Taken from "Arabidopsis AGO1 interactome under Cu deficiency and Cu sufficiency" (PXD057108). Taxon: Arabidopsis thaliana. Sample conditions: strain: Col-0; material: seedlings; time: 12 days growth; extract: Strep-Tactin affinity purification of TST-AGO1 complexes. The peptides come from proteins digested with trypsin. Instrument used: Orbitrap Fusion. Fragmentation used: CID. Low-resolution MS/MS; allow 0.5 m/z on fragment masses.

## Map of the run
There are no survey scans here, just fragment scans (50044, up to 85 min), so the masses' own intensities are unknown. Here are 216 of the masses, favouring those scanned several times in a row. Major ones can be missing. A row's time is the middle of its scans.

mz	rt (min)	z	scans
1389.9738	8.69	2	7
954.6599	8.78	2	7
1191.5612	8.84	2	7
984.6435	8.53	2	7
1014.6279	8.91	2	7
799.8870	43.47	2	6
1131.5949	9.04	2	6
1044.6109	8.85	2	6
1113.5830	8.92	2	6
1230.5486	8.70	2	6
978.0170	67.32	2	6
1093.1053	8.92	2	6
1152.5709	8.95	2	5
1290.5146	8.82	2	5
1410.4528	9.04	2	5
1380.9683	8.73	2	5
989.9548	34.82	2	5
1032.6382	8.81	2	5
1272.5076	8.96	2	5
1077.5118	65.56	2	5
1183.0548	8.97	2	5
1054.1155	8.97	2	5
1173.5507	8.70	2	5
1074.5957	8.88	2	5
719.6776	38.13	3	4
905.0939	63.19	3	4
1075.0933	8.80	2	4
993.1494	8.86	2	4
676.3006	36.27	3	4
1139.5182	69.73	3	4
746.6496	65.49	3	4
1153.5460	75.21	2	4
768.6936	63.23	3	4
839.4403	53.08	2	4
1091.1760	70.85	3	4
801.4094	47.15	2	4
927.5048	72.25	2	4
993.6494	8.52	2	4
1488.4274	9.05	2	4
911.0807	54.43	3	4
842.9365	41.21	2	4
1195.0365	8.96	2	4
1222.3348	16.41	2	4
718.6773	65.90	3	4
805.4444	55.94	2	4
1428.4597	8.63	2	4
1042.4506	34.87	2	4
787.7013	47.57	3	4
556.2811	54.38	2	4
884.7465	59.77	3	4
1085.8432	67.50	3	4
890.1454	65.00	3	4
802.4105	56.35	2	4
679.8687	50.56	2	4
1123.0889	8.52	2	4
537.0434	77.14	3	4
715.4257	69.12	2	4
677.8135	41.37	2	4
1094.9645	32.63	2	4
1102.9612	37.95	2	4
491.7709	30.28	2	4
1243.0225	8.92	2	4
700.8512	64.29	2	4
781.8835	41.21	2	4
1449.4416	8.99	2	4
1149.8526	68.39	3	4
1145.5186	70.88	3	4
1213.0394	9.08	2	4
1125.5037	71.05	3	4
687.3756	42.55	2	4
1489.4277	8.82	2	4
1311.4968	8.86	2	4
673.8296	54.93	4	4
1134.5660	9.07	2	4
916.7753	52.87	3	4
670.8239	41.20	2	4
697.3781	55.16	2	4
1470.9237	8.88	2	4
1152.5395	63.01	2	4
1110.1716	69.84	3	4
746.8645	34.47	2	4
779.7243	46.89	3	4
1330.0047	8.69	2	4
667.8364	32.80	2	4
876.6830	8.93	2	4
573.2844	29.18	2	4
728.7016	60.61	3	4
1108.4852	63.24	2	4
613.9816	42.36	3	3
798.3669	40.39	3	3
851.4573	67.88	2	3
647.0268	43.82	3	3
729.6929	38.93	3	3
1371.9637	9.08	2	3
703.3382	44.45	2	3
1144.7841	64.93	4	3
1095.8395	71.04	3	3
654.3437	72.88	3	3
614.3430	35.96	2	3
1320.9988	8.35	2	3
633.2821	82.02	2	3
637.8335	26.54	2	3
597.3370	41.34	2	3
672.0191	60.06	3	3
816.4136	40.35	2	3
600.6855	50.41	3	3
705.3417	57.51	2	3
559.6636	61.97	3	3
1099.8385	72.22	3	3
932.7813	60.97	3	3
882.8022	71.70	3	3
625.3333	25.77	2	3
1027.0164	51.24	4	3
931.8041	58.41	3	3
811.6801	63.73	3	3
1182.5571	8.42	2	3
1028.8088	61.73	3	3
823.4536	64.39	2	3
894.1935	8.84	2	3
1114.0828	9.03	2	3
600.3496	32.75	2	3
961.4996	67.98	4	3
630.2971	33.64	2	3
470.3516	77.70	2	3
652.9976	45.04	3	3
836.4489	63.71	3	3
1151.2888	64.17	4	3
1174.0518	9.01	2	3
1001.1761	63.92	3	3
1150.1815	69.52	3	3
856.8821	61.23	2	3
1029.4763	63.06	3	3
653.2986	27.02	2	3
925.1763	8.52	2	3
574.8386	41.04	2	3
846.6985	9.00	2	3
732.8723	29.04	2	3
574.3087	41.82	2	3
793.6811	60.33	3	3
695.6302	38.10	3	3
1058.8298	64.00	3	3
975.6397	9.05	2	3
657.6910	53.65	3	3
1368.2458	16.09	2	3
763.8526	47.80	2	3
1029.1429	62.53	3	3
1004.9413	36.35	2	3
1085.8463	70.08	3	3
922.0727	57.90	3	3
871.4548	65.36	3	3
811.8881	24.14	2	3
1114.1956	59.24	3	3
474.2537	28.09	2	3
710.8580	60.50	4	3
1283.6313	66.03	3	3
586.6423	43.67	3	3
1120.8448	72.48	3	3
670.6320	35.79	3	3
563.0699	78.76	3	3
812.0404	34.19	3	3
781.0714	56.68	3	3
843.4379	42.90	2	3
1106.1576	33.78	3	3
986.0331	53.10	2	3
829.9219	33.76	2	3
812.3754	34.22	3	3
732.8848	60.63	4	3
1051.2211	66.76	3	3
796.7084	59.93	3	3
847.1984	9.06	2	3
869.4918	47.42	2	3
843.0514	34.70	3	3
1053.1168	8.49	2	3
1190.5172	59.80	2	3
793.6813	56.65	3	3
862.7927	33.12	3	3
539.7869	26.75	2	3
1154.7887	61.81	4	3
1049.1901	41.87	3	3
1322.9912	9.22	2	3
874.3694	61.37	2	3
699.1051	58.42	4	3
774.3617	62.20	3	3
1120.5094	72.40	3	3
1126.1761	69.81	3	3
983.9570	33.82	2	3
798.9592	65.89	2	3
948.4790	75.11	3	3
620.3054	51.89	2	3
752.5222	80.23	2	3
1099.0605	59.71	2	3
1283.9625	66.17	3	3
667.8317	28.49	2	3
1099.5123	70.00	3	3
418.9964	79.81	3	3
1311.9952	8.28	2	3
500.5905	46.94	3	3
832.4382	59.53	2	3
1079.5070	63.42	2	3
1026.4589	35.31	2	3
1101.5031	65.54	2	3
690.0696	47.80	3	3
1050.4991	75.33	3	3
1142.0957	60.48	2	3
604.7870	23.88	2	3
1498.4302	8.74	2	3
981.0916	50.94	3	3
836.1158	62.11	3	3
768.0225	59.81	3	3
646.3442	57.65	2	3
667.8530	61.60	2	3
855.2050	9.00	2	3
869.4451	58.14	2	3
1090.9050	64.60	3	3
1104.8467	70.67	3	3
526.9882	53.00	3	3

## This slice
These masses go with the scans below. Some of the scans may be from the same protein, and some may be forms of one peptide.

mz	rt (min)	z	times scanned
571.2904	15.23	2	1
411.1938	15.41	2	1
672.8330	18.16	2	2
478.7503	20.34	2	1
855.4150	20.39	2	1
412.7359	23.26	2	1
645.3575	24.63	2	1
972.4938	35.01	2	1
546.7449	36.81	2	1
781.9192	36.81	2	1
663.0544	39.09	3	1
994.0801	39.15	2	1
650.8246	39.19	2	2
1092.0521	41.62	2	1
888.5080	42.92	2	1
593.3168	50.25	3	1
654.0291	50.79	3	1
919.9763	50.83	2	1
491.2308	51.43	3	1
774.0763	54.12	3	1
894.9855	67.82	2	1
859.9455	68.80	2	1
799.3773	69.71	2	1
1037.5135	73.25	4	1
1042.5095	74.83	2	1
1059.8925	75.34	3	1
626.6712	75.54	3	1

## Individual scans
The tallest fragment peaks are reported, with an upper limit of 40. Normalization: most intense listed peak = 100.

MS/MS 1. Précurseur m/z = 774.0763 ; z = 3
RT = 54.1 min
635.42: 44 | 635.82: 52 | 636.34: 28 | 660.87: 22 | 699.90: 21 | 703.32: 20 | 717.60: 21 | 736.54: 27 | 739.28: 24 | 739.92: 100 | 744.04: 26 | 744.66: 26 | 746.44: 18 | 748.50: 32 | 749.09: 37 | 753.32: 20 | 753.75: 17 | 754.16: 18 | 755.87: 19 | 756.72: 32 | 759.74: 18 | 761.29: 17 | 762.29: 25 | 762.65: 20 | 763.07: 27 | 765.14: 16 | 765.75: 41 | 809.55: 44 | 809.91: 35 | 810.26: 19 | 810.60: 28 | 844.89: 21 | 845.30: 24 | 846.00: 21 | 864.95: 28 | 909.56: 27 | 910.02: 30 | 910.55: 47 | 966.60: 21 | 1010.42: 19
Leading candidate: AC[Carbamidomethyl]ASLEAGYQPPVTFVVVQKR, 90%
Protein: Protein argonaute 1 (AGO1, O04379)
Fragment annotation: 635.82 -> y11++ | 703.32 -> b7 | 809.55 -> y14++ | 845.30 -> y15++ | 909.56 -> y16++

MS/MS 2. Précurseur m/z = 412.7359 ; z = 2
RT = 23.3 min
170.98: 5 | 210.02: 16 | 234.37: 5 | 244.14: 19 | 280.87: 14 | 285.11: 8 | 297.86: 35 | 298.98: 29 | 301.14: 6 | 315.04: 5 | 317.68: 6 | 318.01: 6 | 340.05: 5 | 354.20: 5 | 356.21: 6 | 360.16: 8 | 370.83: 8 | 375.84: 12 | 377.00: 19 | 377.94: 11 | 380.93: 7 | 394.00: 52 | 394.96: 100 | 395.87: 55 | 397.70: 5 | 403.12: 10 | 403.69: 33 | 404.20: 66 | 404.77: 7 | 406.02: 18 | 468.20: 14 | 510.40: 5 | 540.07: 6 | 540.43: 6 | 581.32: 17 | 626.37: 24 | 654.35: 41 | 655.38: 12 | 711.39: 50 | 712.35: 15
Leading candidate: IGGGPQAPK, 99%
Protein: Protein CLP1 homolog (CLPS3, Q9SR06)
Fragment annotation: 170.98 -> b2 | 210.02 -> b3-H2O | 244.14 -> y2 | 285.11 -> b4 | 354.20 -> a5 | 356.21 -> y8++ | 404.20 -> parent-H2O++ | 510.40 -> b6 | 540.43 -> y5 | 581.32 -> b7 | 654.35 -> y7 | 655.38 -> y7 13C | 711.39 -> y8 | 712.35 -> y8 13C

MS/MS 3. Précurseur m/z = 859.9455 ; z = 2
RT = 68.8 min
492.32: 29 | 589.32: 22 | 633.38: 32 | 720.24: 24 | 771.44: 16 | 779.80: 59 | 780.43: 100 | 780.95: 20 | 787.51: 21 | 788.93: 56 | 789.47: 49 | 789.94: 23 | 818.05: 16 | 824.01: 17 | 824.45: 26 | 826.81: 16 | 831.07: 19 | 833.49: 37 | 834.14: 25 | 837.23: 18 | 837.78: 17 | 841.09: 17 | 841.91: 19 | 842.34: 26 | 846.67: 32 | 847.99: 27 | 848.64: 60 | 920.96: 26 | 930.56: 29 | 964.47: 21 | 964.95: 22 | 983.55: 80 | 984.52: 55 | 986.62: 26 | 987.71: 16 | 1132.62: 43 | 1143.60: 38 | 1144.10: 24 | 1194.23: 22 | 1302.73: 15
Leading candidate: SSIESGDIETAIDILR, 60% or anything else, 40%
Protein: CTLH domain-containing protein (C24_LOCUS26844, A0A5S9YIS8), if the peptide is right
Fragment annotation: 771.44 -> b8-H2O | 789.47 -> b8 | 930.56 -> y8 | 1302.73 -> y12

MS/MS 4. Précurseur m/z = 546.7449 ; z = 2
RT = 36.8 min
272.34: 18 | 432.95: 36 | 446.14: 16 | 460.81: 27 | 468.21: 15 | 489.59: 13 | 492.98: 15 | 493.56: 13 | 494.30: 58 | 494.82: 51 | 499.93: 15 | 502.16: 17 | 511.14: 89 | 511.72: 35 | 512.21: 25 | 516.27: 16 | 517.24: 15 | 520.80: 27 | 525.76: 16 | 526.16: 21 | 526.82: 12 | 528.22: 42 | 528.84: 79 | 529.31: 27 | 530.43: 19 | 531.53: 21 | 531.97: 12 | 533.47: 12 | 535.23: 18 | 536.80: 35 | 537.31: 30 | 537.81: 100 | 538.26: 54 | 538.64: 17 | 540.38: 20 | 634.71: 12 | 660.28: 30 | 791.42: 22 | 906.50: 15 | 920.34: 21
Leading candidate: TAEMDC[Carbamidomethyl]LPR, 95%
Protein: CTLH domain-containing protein (C24_LOCUS26844, A0A5S9YIS8)
Fragment annotation: 272.34 -> y2 | 432.95 -> b4 | 460.81 -> y7++ | 537.81 -> parent-H2O++ | 660.28 -> y5 | 791.42 -> y6 | 920.34 -> y7

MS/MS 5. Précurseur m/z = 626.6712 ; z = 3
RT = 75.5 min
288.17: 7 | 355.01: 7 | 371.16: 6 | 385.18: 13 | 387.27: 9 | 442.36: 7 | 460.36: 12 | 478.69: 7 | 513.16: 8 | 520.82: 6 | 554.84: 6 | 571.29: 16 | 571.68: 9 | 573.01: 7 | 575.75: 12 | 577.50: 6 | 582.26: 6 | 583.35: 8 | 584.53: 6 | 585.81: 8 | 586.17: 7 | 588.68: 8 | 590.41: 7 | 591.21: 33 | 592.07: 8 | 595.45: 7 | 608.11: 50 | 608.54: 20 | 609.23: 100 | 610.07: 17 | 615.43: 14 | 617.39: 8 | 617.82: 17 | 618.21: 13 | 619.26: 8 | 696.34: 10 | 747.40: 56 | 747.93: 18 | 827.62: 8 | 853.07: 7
Leading candidate: [Gln->pyro-Glu]-QSDAPQEALQVLDIVLR, 90%
Protein: Protein argonaute 1 (AGO1, O04379)
Fragment annotation: 288.17 -> y2 | 385.18 -> b4 | 387.27 -> y3 | 575.75 -> b11++ | 582.26 -> a6 | 615.43 -> y5 | 747.40 -> y13++ | 827.62 -> y7

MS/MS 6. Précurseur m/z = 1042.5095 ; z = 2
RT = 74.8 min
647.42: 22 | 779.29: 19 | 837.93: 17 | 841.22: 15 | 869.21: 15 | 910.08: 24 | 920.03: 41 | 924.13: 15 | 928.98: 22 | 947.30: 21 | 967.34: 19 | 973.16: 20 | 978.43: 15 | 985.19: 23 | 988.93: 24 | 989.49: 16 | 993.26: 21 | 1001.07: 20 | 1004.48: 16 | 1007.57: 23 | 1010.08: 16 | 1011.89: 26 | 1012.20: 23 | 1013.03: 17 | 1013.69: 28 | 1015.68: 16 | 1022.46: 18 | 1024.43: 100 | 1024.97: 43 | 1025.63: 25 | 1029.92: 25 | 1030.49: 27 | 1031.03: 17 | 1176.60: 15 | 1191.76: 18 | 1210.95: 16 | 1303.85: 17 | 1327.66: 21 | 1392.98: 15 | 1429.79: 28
Leading candidate: [Gln->pyro-Glu]-QVDSIEYYTELINESVAK, 60% or anything else, 40%
Protein: Hyperosmolality-gated Ca2+ permeable channel 3.1 (OSCA3.1, Q9C8G5), if the peptide is right
Fragment annotation: 647.42 -> y6 | 1429.79 -> y12

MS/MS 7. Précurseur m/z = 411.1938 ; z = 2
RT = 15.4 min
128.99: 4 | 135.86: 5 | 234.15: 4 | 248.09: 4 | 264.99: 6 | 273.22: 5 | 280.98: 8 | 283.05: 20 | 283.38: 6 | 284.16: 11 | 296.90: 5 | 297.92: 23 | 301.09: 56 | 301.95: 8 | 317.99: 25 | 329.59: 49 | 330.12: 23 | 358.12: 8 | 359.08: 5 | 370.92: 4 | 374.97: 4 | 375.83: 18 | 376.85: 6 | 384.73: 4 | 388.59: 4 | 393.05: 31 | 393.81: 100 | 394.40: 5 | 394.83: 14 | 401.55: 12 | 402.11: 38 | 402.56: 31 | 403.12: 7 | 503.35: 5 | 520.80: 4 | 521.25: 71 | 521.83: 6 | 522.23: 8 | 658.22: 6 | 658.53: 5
Leading candidate: YHDATSK, 85% or anything else, 15%
Protein: Protein argonaute 1 (AGO1, O04379)
Fragment annotation: 128.99 -> y1-H2O | 234.15 -> y2 | 273.22 -> a2 | 283.05 -> b2-H2O | 301.09 -> b2 | 317.99 -> y3-NH3 | 329.59 -> y6++ | 402.11 -> parent-H2O++ | 503.35 -> y5-H2O | 521.25 -> y5

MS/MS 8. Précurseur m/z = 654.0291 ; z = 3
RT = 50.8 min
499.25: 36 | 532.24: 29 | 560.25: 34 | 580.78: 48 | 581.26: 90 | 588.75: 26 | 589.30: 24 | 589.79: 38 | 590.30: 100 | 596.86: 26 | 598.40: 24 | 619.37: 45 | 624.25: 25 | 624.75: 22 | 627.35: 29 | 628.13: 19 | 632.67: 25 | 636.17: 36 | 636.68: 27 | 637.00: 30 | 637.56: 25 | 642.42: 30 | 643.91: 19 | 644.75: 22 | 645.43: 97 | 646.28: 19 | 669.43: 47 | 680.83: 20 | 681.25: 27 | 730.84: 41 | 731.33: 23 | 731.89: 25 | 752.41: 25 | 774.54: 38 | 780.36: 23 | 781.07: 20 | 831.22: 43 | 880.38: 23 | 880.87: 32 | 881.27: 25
Leading candidate: ATVQEMKDKFIAVGLGPR, 90%
Protein: Thylakoid lumenal 29 kDa protein, chloroplastic (TL29, P82281)
Fragment annotation: 499.25 -> y5 | 589.79 -> b10++ | 598.40 -> y6 | 669.43 -> y7 | 731.33 -> b13++ | 781.07 -> y14++

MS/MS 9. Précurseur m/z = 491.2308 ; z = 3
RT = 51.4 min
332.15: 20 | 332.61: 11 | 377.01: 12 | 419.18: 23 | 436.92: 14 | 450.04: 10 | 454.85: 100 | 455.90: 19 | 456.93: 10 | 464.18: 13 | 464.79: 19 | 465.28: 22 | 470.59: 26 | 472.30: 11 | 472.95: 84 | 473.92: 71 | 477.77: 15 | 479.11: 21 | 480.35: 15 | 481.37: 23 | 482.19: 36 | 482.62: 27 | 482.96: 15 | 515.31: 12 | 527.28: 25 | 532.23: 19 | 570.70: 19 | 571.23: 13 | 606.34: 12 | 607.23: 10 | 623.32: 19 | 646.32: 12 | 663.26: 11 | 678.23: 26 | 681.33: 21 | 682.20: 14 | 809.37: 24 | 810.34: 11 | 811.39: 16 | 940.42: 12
Leading candidate: M[Oxidation]GPTFGAMMISGQK, 75% or MGPTFGAM[Oxidation]MISGQK, 10%
Protein: Thiamine thiazole synthase, chloroplastic (THI1, Q38814)
Fragment annotation for the leading candidate: 332.15 -> y3 | 419.18 -> y4 | 470.59 -> b9++ | 527.28 -> b10++ | 532.23 -> y5 | 570.70 -> b11++ | 646.32 -> y6-NH3 | 678.23 -> b7 | 809.37 -> b8 | 810.34 -> b8 13C | 940.42 -> b9

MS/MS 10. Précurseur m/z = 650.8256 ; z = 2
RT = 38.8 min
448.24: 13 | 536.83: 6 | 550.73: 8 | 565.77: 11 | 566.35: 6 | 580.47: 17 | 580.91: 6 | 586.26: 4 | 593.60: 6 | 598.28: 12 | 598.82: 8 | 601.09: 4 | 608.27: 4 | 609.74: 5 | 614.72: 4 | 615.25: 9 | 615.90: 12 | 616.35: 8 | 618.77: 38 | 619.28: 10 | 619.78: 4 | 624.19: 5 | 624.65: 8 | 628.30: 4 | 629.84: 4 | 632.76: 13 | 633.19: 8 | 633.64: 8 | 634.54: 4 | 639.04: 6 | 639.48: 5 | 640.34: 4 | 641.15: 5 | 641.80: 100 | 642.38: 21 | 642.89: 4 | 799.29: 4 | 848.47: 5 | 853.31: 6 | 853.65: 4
Leading candidate: SIGMIDHVPGM[Oxidation]K, 80% or anything else, 20%
Protein: Thiamine thiazole synthase, chloroplastic (THI1, Q38814), if the peptide is right
Fragment annotation: 448.24 -> y4 | 550.73 -> y10++ | 641.80 -> parent-H2O++ | 799.29 -> y7 | 853.31 -> b8

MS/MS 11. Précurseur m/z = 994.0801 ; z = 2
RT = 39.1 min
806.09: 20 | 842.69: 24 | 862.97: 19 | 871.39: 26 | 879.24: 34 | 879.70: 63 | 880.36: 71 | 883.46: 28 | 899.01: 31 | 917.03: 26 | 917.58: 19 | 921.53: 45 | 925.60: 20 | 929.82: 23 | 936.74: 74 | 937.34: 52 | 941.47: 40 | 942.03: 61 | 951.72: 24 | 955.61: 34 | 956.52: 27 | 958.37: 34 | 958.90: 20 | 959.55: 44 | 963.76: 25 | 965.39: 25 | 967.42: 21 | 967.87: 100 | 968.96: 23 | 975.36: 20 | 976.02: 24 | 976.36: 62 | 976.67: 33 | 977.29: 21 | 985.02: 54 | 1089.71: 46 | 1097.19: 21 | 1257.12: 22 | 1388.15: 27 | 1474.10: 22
Leading candidate: GPNVNAAVRPLPALKENVK, 90%
Protein: Protein argonaute 1 (AGO1, O04379)
Fragment annotation: 879.70 -> b9 | 976.67 -> b10 | 985.02 -> parent-H2O++ | 1089.71 -> b11

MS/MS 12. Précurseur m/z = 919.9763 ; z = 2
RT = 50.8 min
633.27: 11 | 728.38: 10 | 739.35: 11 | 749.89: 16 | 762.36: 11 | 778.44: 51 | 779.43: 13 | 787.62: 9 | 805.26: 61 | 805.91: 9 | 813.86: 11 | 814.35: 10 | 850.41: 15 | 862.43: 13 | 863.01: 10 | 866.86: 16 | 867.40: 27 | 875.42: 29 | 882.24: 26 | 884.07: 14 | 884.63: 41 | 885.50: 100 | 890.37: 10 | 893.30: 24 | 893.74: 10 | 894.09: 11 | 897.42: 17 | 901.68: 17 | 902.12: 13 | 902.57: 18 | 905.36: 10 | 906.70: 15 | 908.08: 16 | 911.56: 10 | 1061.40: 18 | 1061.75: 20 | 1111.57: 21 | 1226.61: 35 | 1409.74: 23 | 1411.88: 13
Leading candidate: IVQSGKDFADSFLGAQR, 99%
Protein: Methylcrotonoyl-CoA carboxylase subunit alpha, mitochondrial (MCCA, Q42523)
Fragment annotation: 728.38 -> b7 | 749.89 -> y14++ | 778.44 -> y7 | 779.43 -> y7 13C | 813.86 -> y15++ | 875.42 -> b8 | 893.30 -> y8 | 1061.40 -> b10 | 1111.57 -> y10 | 1226.61 -> y11 | 1411.88 -> y13

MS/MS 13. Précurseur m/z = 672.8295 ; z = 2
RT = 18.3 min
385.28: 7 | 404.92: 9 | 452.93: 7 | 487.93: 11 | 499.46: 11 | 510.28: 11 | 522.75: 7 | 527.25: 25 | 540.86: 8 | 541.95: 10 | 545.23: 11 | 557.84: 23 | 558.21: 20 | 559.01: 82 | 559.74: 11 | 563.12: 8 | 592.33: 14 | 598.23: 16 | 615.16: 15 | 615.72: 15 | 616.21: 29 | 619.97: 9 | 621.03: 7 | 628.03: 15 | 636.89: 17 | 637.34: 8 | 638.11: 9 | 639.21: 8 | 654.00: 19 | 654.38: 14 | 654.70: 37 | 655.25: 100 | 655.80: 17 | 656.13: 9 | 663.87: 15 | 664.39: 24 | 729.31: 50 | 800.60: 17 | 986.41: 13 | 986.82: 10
Leading candidate: TEKDAAPNANSAR, 80% or anything else, 20%
Fragment annotation: 527.25 -> b5-H2O | 545.23 -> b5 | 557.84 -> y11++ | 598.23 -> b6-H2O | 616.21 -> b6 | 663.87 -> parent-H2O++ | 729.31 -> y7 | 986.41 -> y10

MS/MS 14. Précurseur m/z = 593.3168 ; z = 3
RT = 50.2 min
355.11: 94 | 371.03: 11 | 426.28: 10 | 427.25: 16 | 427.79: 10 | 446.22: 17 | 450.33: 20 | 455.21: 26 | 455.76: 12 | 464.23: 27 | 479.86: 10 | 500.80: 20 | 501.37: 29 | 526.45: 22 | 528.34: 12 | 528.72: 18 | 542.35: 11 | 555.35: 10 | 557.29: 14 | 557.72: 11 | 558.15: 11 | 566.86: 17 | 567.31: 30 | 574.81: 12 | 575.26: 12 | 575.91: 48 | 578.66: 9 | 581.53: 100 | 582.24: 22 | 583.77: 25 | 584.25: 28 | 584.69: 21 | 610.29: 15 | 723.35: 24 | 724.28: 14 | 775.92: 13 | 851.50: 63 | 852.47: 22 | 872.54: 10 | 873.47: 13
Leading candidate: EKDILQTVQLNDYAK, 90%
Protein: Protein argonaute 1 (AGO1, O04379)
Fragment annotation: 355.11 -> b3-H2O | 426.28 -> y7++ | 464.23 -> b8++ | 526.45 -> y9++ | 528.34 -> b9++ | 575.91 -> b10-H2O++ | 581.53 -> y10-H2O++ or b5-H2O | 610.29 -> y5 | 723.35 -> y6 | 724.28 -> y6 13C | 851.50 -> y7 | 852.47 -> y7 13C

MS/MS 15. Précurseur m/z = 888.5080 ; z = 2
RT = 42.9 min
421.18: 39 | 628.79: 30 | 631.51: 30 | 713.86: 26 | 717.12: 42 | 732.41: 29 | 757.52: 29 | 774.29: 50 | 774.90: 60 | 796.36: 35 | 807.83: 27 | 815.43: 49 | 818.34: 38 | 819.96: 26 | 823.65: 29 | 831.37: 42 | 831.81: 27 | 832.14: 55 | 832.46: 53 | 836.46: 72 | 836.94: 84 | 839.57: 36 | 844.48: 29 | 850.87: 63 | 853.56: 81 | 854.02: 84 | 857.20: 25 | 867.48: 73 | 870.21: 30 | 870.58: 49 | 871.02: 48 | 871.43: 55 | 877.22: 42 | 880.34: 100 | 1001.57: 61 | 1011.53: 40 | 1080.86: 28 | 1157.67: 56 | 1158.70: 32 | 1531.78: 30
Leading candidate: VSYAVVGVYHKDLVVK, 90%
Protein: Anthranilate phosphoribosyltransferase, chloroplastic (PAT1, Q02166)
Fragment annotation: 421.18 -> b4 | 628.79 -> y11++ | 713.86 -> y13++ | 757.52 -> b8-H2O | 815.43 -> b15++ | 1001.57 -> y8 | 1157.67 -> y10 | 1158.70 -> y10 13C

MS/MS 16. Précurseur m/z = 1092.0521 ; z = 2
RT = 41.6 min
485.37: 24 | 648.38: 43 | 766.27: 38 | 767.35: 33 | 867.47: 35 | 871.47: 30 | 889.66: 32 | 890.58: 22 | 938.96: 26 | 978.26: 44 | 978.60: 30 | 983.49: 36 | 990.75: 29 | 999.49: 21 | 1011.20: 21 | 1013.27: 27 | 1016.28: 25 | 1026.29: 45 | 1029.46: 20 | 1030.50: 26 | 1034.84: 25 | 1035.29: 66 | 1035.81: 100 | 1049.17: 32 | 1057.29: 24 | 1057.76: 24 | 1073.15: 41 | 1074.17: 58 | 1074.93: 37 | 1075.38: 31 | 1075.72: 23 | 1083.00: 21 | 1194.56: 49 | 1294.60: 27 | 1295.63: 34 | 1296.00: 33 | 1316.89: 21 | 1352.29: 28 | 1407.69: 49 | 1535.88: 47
Leading candidate: AGVKEYKLTYYTPEYETK, 99%
Protein: Ribulose bisphosphate carboxylase large chain (rbcL, O03042)
Fragment annotation: 485.37 -> b5 | 648.38 -> b6 | 766.27 -> y6 | 867.47 -> y7 | 871.47 -> b8-H2O | 889.66 -> b8 | 890.58 -> b8 13C | 978.60 -> y15++ | 990.75 -> b9 | 1030.50 -> y8 | 1083.00 -> parent-H2O++ | 1294.60 -> y10 | 1316.89 -> b11 | 1407.69 -> y11 | 1535.88 -> y12

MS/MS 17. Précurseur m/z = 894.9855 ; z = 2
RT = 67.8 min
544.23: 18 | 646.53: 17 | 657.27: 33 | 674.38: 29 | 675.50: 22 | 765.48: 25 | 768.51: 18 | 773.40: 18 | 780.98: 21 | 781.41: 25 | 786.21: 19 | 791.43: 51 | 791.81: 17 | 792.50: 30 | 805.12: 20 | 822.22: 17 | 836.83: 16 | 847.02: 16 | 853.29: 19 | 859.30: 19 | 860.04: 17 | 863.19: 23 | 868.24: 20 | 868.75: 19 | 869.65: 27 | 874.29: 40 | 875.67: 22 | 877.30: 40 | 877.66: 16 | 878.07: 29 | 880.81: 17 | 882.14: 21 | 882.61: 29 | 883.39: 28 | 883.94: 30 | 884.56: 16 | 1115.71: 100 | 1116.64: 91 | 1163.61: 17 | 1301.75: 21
Leading candidate: LFIDNAPLNPSIATFR, 60% or anything else, 40%
Protein: Pentatricopeptide repeat-containing protein At3g49240, mitochondrial (EMB1796, Q9M3A8), if the peptide is right
Fragment annotation: 657.27 -> b6-NH3 | 674.38 -> b6 | 773.40 -> y7-H2O | 791.43 -> y7 | 1115.71 -> y10

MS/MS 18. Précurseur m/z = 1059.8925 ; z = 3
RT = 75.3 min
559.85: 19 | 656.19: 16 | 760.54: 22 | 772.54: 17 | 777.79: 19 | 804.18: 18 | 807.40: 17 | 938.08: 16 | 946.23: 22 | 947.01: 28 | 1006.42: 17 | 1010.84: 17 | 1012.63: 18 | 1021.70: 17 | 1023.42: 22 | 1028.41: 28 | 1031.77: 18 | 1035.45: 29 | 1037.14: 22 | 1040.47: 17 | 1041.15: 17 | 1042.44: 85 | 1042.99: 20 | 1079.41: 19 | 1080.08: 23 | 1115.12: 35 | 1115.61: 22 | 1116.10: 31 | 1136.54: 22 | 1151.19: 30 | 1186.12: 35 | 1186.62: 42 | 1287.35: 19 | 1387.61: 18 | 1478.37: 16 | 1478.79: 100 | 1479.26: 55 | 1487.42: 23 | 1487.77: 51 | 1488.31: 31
Leading candidate: ALGLPNAIDGTLVGNLSPELVLAAADSAETVDA, 60% or anything else, 40%
Protein: Thiamine thiazole synthase, chloroplastic (THI1, Q38814), if the peptide is right
Fragment annotation: 760.54 -> b16++ | 804.18 -> b17++ | 807.40 -> y8 | 1023.42 -> b11 or b21++ | 1080.08 -> b22++ | 1115.12 -> b23++ | 1136.54 -> b12 | 1186.62 -> b25++ | 1287.35 -> b27++ | 1387.61 -> b29++ | 1478.37 -> b31-H2O++ | 1487.77 -> b31++

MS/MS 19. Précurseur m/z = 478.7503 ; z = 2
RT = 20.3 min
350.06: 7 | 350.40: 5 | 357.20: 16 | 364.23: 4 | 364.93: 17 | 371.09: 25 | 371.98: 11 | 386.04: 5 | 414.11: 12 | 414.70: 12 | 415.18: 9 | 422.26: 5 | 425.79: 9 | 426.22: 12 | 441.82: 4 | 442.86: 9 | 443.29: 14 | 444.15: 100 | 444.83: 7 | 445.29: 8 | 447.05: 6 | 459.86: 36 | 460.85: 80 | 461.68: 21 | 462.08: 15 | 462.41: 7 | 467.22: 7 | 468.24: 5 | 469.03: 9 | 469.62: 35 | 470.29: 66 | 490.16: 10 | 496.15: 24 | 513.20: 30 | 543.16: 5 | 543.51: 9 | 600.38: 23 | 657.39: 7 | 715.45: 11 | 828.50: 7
Leading candidate: ANNNVPATR, 99%
Protein: YTH domain-containing protein ECT4 (ECT4, A0A1P8AS03)
Fragment annotation: 414.11 -> b4 | 426.22 -> y4-H2O | 443.29 -> y8++ | 444.15 -> y4 | 469.62 -> parent-H2O++ | 496.15 -> b5-NH3 | 513.20 -> b5 | 543.51 -> y5 | 657.39 -> y6

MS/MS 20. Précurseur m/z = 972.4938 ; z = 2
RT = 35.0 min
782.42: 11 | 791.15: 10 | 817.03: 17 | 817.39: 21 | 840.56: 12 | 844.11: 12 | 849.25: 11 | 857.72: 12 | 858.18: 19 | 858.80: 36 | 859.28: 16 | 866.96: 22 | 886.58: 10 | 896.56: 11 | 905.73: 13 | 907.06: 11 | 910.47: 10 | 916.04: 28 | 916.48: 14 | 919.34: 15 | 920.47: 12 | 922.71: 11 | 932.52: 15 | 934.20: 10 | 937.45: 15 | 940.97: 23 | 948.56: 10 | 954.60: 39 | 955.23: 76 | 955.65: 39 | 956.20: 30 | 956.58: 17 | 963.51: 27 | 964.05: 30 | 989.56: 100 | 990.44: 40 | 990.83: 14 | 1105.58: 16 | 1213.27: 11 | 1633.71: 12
Leading candidate: IVVSSC[Carbamidomethyl]GHDGPFGATGVKR, 90%
Protein: Thiamine thiazole synthase, chloroplastic (THI1, Q38814)
Fragment annotation: 817.03 -> y16++ | 840.56 -> b8 | 916.04 -> y18++ | 932.52 -> y9 | 937.45 -> b9-H2O | 955.23 -> b9 | 963.51 -> parent-H2O++ | 989.56 -> y10 | 990.44 -> y10 13C

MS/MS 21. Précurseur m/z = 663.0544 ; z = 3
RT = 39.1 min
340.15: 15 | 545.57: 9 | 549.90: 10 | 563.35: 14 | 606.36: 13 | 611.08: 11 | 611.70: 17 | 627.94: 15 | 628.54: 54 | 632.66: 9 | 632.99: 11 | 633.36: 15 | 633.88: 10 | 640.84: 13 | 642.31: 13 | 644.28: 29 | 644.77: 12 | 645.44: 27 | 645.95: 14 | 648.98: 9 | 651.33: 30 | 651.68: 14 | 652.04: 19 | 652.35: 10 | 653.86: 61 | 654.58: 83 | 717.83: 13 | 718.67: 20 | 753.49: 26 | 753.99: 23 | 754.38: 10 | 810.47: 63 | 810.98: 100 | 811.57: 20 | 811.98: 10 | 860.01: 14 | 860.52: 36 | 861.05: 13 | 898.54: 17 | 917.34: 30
Leading candidate: GPNVNAAVRPLPALKENVK, 90%
Protein: Protein argonaute 1 (AGO1, O04379)
Fragment annotation: 545.57 -> b11++ | 633.36 -> y11++ | 644.28 -> y18+++ | 717.83 -> y13++ | 753.49 -> y14++ | 810.98 -> y15++ | 860.01 -> y16++ | 898.54 -> y8 | 917.34 -> y17++

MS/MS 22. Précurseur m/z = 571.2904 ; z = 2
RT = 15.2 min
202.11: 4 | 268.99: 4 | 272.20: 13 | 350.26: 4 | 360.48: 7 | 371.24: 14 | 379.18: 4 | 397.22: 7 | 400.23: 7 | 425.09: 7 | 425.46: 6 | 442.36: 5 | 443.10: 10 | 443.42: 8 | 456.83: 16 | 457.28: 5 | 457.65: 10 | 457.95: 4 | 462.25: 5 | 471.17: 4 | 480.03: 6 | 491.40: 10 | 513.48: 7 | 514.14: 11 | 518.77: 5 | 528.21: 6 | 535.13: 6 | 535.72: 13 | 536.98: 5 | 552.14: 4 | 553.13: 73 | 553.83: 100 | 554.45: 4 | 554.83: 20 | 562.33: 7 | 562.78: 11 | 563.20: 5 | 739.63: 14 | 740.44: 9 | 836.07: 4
Leading candidate: SNSNPNKQPR, 99%
Protein: Protein MLN51 homolog (MLN51, Q93ZJ9)
Fragment annotation: 202.11 -> b2 | 272.20 -> y2 or b3-NH3 | 400.23 -> y3 | 528.21 -> y4 | 562.33 -> parent-H2O++ | 739.63 -> y6 | 740.44 -> y6 13C

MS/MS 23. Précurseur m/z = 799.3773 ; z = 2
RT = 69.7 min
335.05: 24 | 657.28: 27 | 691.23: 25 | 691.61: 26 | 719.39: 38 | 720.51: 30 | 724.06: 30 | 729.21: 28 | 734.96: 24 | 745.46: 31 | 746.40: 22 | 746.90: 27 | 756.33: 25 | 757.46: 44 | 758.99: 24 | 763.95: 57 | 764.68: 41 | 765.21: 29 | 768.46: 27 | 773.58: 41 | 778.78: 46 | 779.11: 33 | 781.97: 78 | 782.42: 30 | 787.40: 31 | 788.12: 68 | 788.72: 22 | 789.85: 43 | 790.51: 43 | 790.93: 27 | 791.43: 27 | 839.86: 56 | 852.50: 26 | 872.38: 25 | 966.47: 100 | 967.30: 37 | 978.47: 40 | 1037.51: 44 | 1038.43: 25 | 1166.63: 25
Leading candidate: GDLFQAFQNELC[Carbamidomethyl]R, 99%
Protein: CTLH domain-containing protein (C24_LOCUS26844, A0A5S9YIS8)
Fragment annotation: 335.05 -> y2 | 657.28 -> y10++ | 691.23 -> y5 | 790.51 -> parent-H2O++ | 966.47 -> y7 | 967.30 -> y7 13C | 1037.51 -> y8 | 1038.43 -> y8 13C

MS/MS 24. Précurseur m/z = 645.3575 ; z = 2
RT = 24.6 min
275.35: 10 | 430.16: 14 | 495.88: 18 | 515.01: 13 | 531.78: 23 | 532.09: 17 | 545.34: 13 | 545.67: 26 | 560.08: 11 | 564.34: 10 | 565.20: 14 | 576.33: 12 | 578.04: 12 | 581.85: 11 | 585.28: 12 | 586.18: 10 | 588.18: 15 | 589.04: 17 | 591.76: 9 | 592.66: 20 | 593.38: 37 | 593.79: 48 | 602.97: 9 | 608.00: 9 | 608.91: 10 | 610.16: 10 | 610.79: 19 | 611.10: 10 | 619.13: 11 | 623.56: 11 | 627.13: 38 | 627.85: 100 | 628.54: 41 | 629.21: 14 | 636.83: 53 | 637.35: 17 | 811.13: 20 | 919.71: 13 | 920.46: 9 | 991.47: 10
Leading candidate: SLVATENSKVNK, 90%
Protein: Hyperosmolality-gated Ca2+ permeable channel 3.1 (OSCA3.1, Q9C8G5)
Fragment annotation: 495.88 -> y9++ | 545.34 -> y10++ | 636.83 -> parent-H2O++ | 919.71 -> y8

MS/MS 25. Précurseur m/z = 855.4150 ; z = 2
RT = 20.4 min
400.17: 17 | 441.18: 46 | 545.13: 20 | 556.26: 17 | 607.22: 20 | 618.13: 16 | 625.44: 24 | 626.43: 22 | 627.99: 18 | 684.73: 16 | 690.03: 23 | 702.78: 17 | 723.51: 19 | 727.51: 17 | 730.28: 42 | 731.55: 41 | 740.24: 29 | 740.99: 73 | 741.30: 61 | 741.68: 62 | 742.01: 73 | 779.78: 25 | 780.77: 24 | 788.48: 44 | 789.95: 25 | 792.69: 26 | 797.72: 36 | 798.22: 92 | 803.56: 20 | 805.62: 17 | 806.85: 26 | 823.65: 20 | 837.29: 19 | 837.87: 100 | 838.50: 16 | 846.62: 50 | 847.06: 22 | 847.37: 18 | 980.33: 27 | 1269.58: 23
Leading candidate: ATDKTNVHLSSDHER, 90%
Protein: Oligopeptide transporter 3 (OPT3, O23482)
Fragment annotation: 441.18 -> y3 | 556.26 -> y4 | 702.78 -> y12-H2O++ | 730.28 -> y6 or b7 | 846.62 -> parent-H2O++ | 980.33 -> y8 | 1269.58 -> b12

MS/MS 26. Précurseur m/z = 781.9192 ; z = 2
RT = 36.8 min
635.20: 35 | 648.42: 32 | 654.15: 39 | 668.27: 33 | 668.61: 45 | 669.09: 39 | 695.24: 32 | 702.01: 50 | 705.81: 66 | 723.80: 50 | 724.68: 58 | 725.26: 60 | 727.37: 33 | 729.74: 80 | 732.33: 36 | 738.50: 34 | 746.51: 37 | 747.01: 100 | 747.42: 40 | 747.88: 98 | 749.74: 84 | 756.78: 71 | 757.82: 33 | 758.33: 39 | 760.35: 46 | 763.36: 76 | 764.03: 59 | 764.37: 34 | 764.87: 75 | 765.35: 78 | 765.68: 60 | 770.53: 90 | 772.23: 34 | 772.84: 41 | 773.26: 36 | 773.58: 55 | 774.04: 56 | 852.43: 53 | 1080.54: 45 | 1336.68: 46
Leading candidate: VKAGQQVSDGSALFR, 90%
Protein: Methylcrotonoyl-CoA carboxylase subunit alpha, mitochondrial (MCCA, Q42523)
Fragment annotation: 668.61 -> y13++ | 765.35 -> y7 | 772.84 -> parent-H2O++ | 852.43 -> y8

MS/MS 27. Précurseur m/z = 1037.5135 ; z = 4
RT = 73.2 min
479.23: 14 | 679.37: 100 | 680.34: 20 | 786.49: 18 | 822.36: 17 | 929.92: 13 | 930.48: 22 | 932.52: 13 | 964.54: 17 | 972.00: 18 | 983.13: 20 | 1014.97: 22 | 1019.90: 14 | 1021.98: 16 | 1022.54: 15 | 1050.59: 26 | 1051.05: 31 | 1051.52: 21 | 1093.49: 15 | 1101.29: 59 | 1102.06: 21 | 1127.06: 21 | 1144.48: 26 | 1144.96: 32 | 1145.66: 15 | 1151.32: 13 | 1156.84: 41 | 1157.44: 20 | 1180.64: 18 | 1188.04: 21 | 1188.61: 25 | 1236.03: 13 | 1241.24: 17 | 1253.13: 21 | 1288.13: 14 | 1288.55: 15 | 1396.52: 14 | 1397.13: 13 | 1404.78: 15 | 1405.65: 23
Leading candidate: VTPQPGVPPEEAGAAVAAESSTGTWTTVWTDGLTSLDRYK as its M+1 isotope, 30% or anything else, 70%
Protein: Ribulose bisphosphate carboxylase large chain (rbcL, O03042), if the peptide is right
Fragment annotation: 679.37 -> b7 | 680.34 -> b7 13C | 929.92 -> b20++ | 964.54 -> b21-H2O++ | 1014.97 -> b22-H2O++ | 1021.98 -> y17++ | 1050.59 -> y18++ | 1101.29 -> y19++ | 1144.96 -> y20++ | 1156.84 -> y33+++ | 1188.04 -> y21++ | 1241.24 -> y36+++ | 1288.13 -> y23++ or b27-H2O++

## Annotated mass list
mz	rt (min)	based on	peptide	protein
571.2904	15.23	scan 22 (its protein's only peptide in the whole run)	SNSNPNKQPR	MLN51 (rests on one peptide)
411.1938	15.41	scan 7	YHDATSK	AGO1
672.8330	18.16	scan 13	TEKDAAPNANSAR (uncertain)	-
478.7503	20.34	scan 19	ANNNVPATR	ECT4
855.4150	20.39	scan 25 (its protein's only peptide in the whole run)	ATDKTNVHLSSDHER	OPT3 (rests on one peptide)
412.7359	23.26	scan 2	IGGGPQAPK	CLPS3
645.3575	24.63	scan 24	SLVATENSKVNK	OSCA3.1
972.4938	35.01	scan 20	IVVSSC[Carbamidomethyl]GHDGPFGATGVKR	THI1
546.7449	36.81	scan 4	TAEMDC[Carbamidomethyl]LPR	CTLH domain-containing protein (A0A5S9YIS8)
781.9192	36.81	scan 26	VKAGQQVSDGSALFR	MCCA
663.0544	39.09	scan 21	GPNVNAAVRPLPALKENVK	AGO1
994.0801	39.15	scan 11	GPNVNAAVRPLPALKENVK	AGO1
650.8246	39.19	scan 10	SIGMIDHVPGM[Oxidation]K (uncertain)	THI1, if the peptide is right
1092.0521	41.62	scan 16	AGVKEYKLTYYTPEYETK	rbcL
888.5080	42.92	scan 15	VSYAVVGVYHKDLVVK	PAT1
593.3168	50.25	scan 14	EKDILQTVQLNDYAK	AGO1
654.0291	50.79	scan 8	ATVQEMKDKFIAVGLGPR	TL29
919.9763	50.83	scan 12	IVQSGKDFADSFLGAQR	MCCA
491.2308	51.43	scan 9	M[Oxidation]GPTFGAMMISGQK (site uncertain)	THI1
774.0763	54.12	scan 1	AC[Carbamidomethyl]ASLEAGYQPPVTFVVVQKR	AGO1
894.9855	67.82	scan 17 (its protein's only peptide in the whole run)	LFIDNAPLNPSIATFR (uncertain)	EMB1796, if the peptide is right (rests on one peptide)
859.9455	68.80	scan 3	SSIESGDIETAIDILR (uncertain)	CTLH domain-containing protein (A0A5S9YIS8), if the peptide is right
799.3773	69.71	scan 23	GDLFQAFQNELC[Carbamidomethyl]R	CTLH domain-containing protein (A0A5S9YIS8)
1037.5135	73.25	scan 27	VTPQPGVPPEEAGAAVAAESSTGTWTTVWTDGLTSLDRYK as its M+1 isotope (only a guess)	rbcL, if the peptide is right
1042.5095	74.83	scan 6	[Gln->pyro-Glu]-QVDSIEYYTELINESVAK (uncertain)	OSCA3.1, if the peptide is right
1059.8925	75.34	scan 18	ALGLPNAIDGTLVGNLSPELVLAAADSAETVDA (uncertain)	THI1, if the peptide is right
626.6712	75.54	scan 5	[Gln->pyro-Glu]-QSDAPQEALQVLDIVLR	AGO1

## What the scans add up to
- Scans 1, 5, 7, 11, 14 and 21: 5 peptides of Protein argonaute 1 (AGO1, O04379). These scans cover residues 310-326, 529-543, 661-667, 867-887 and 1024-1042 of its 1048 residues.
- Scans 4 and 23: 2 peptides of CTLH domain-containing protein (C24_LOCUS26844, A0A5S9YIS8). These scans cover residues 266-278 and 417-425 of its 760 residues. Scan 3 may belong here too.
- Scans 9 and 20: 2 peptides of Thiamine thiazole synthase, chloroplastic (THI1, Q38814). These scans cover residues 226-244 and 296-309 of its 349 residues. Scans 10 and 18 may belong here too.
- Scans 12 and 26: 2 peptides of Methylcrotonoyl-CoA carboxylase subunit alpha, mitochondrial (MCCA, Q42523). These scans cover residues 206-222 and 717-731 of its 734 residues.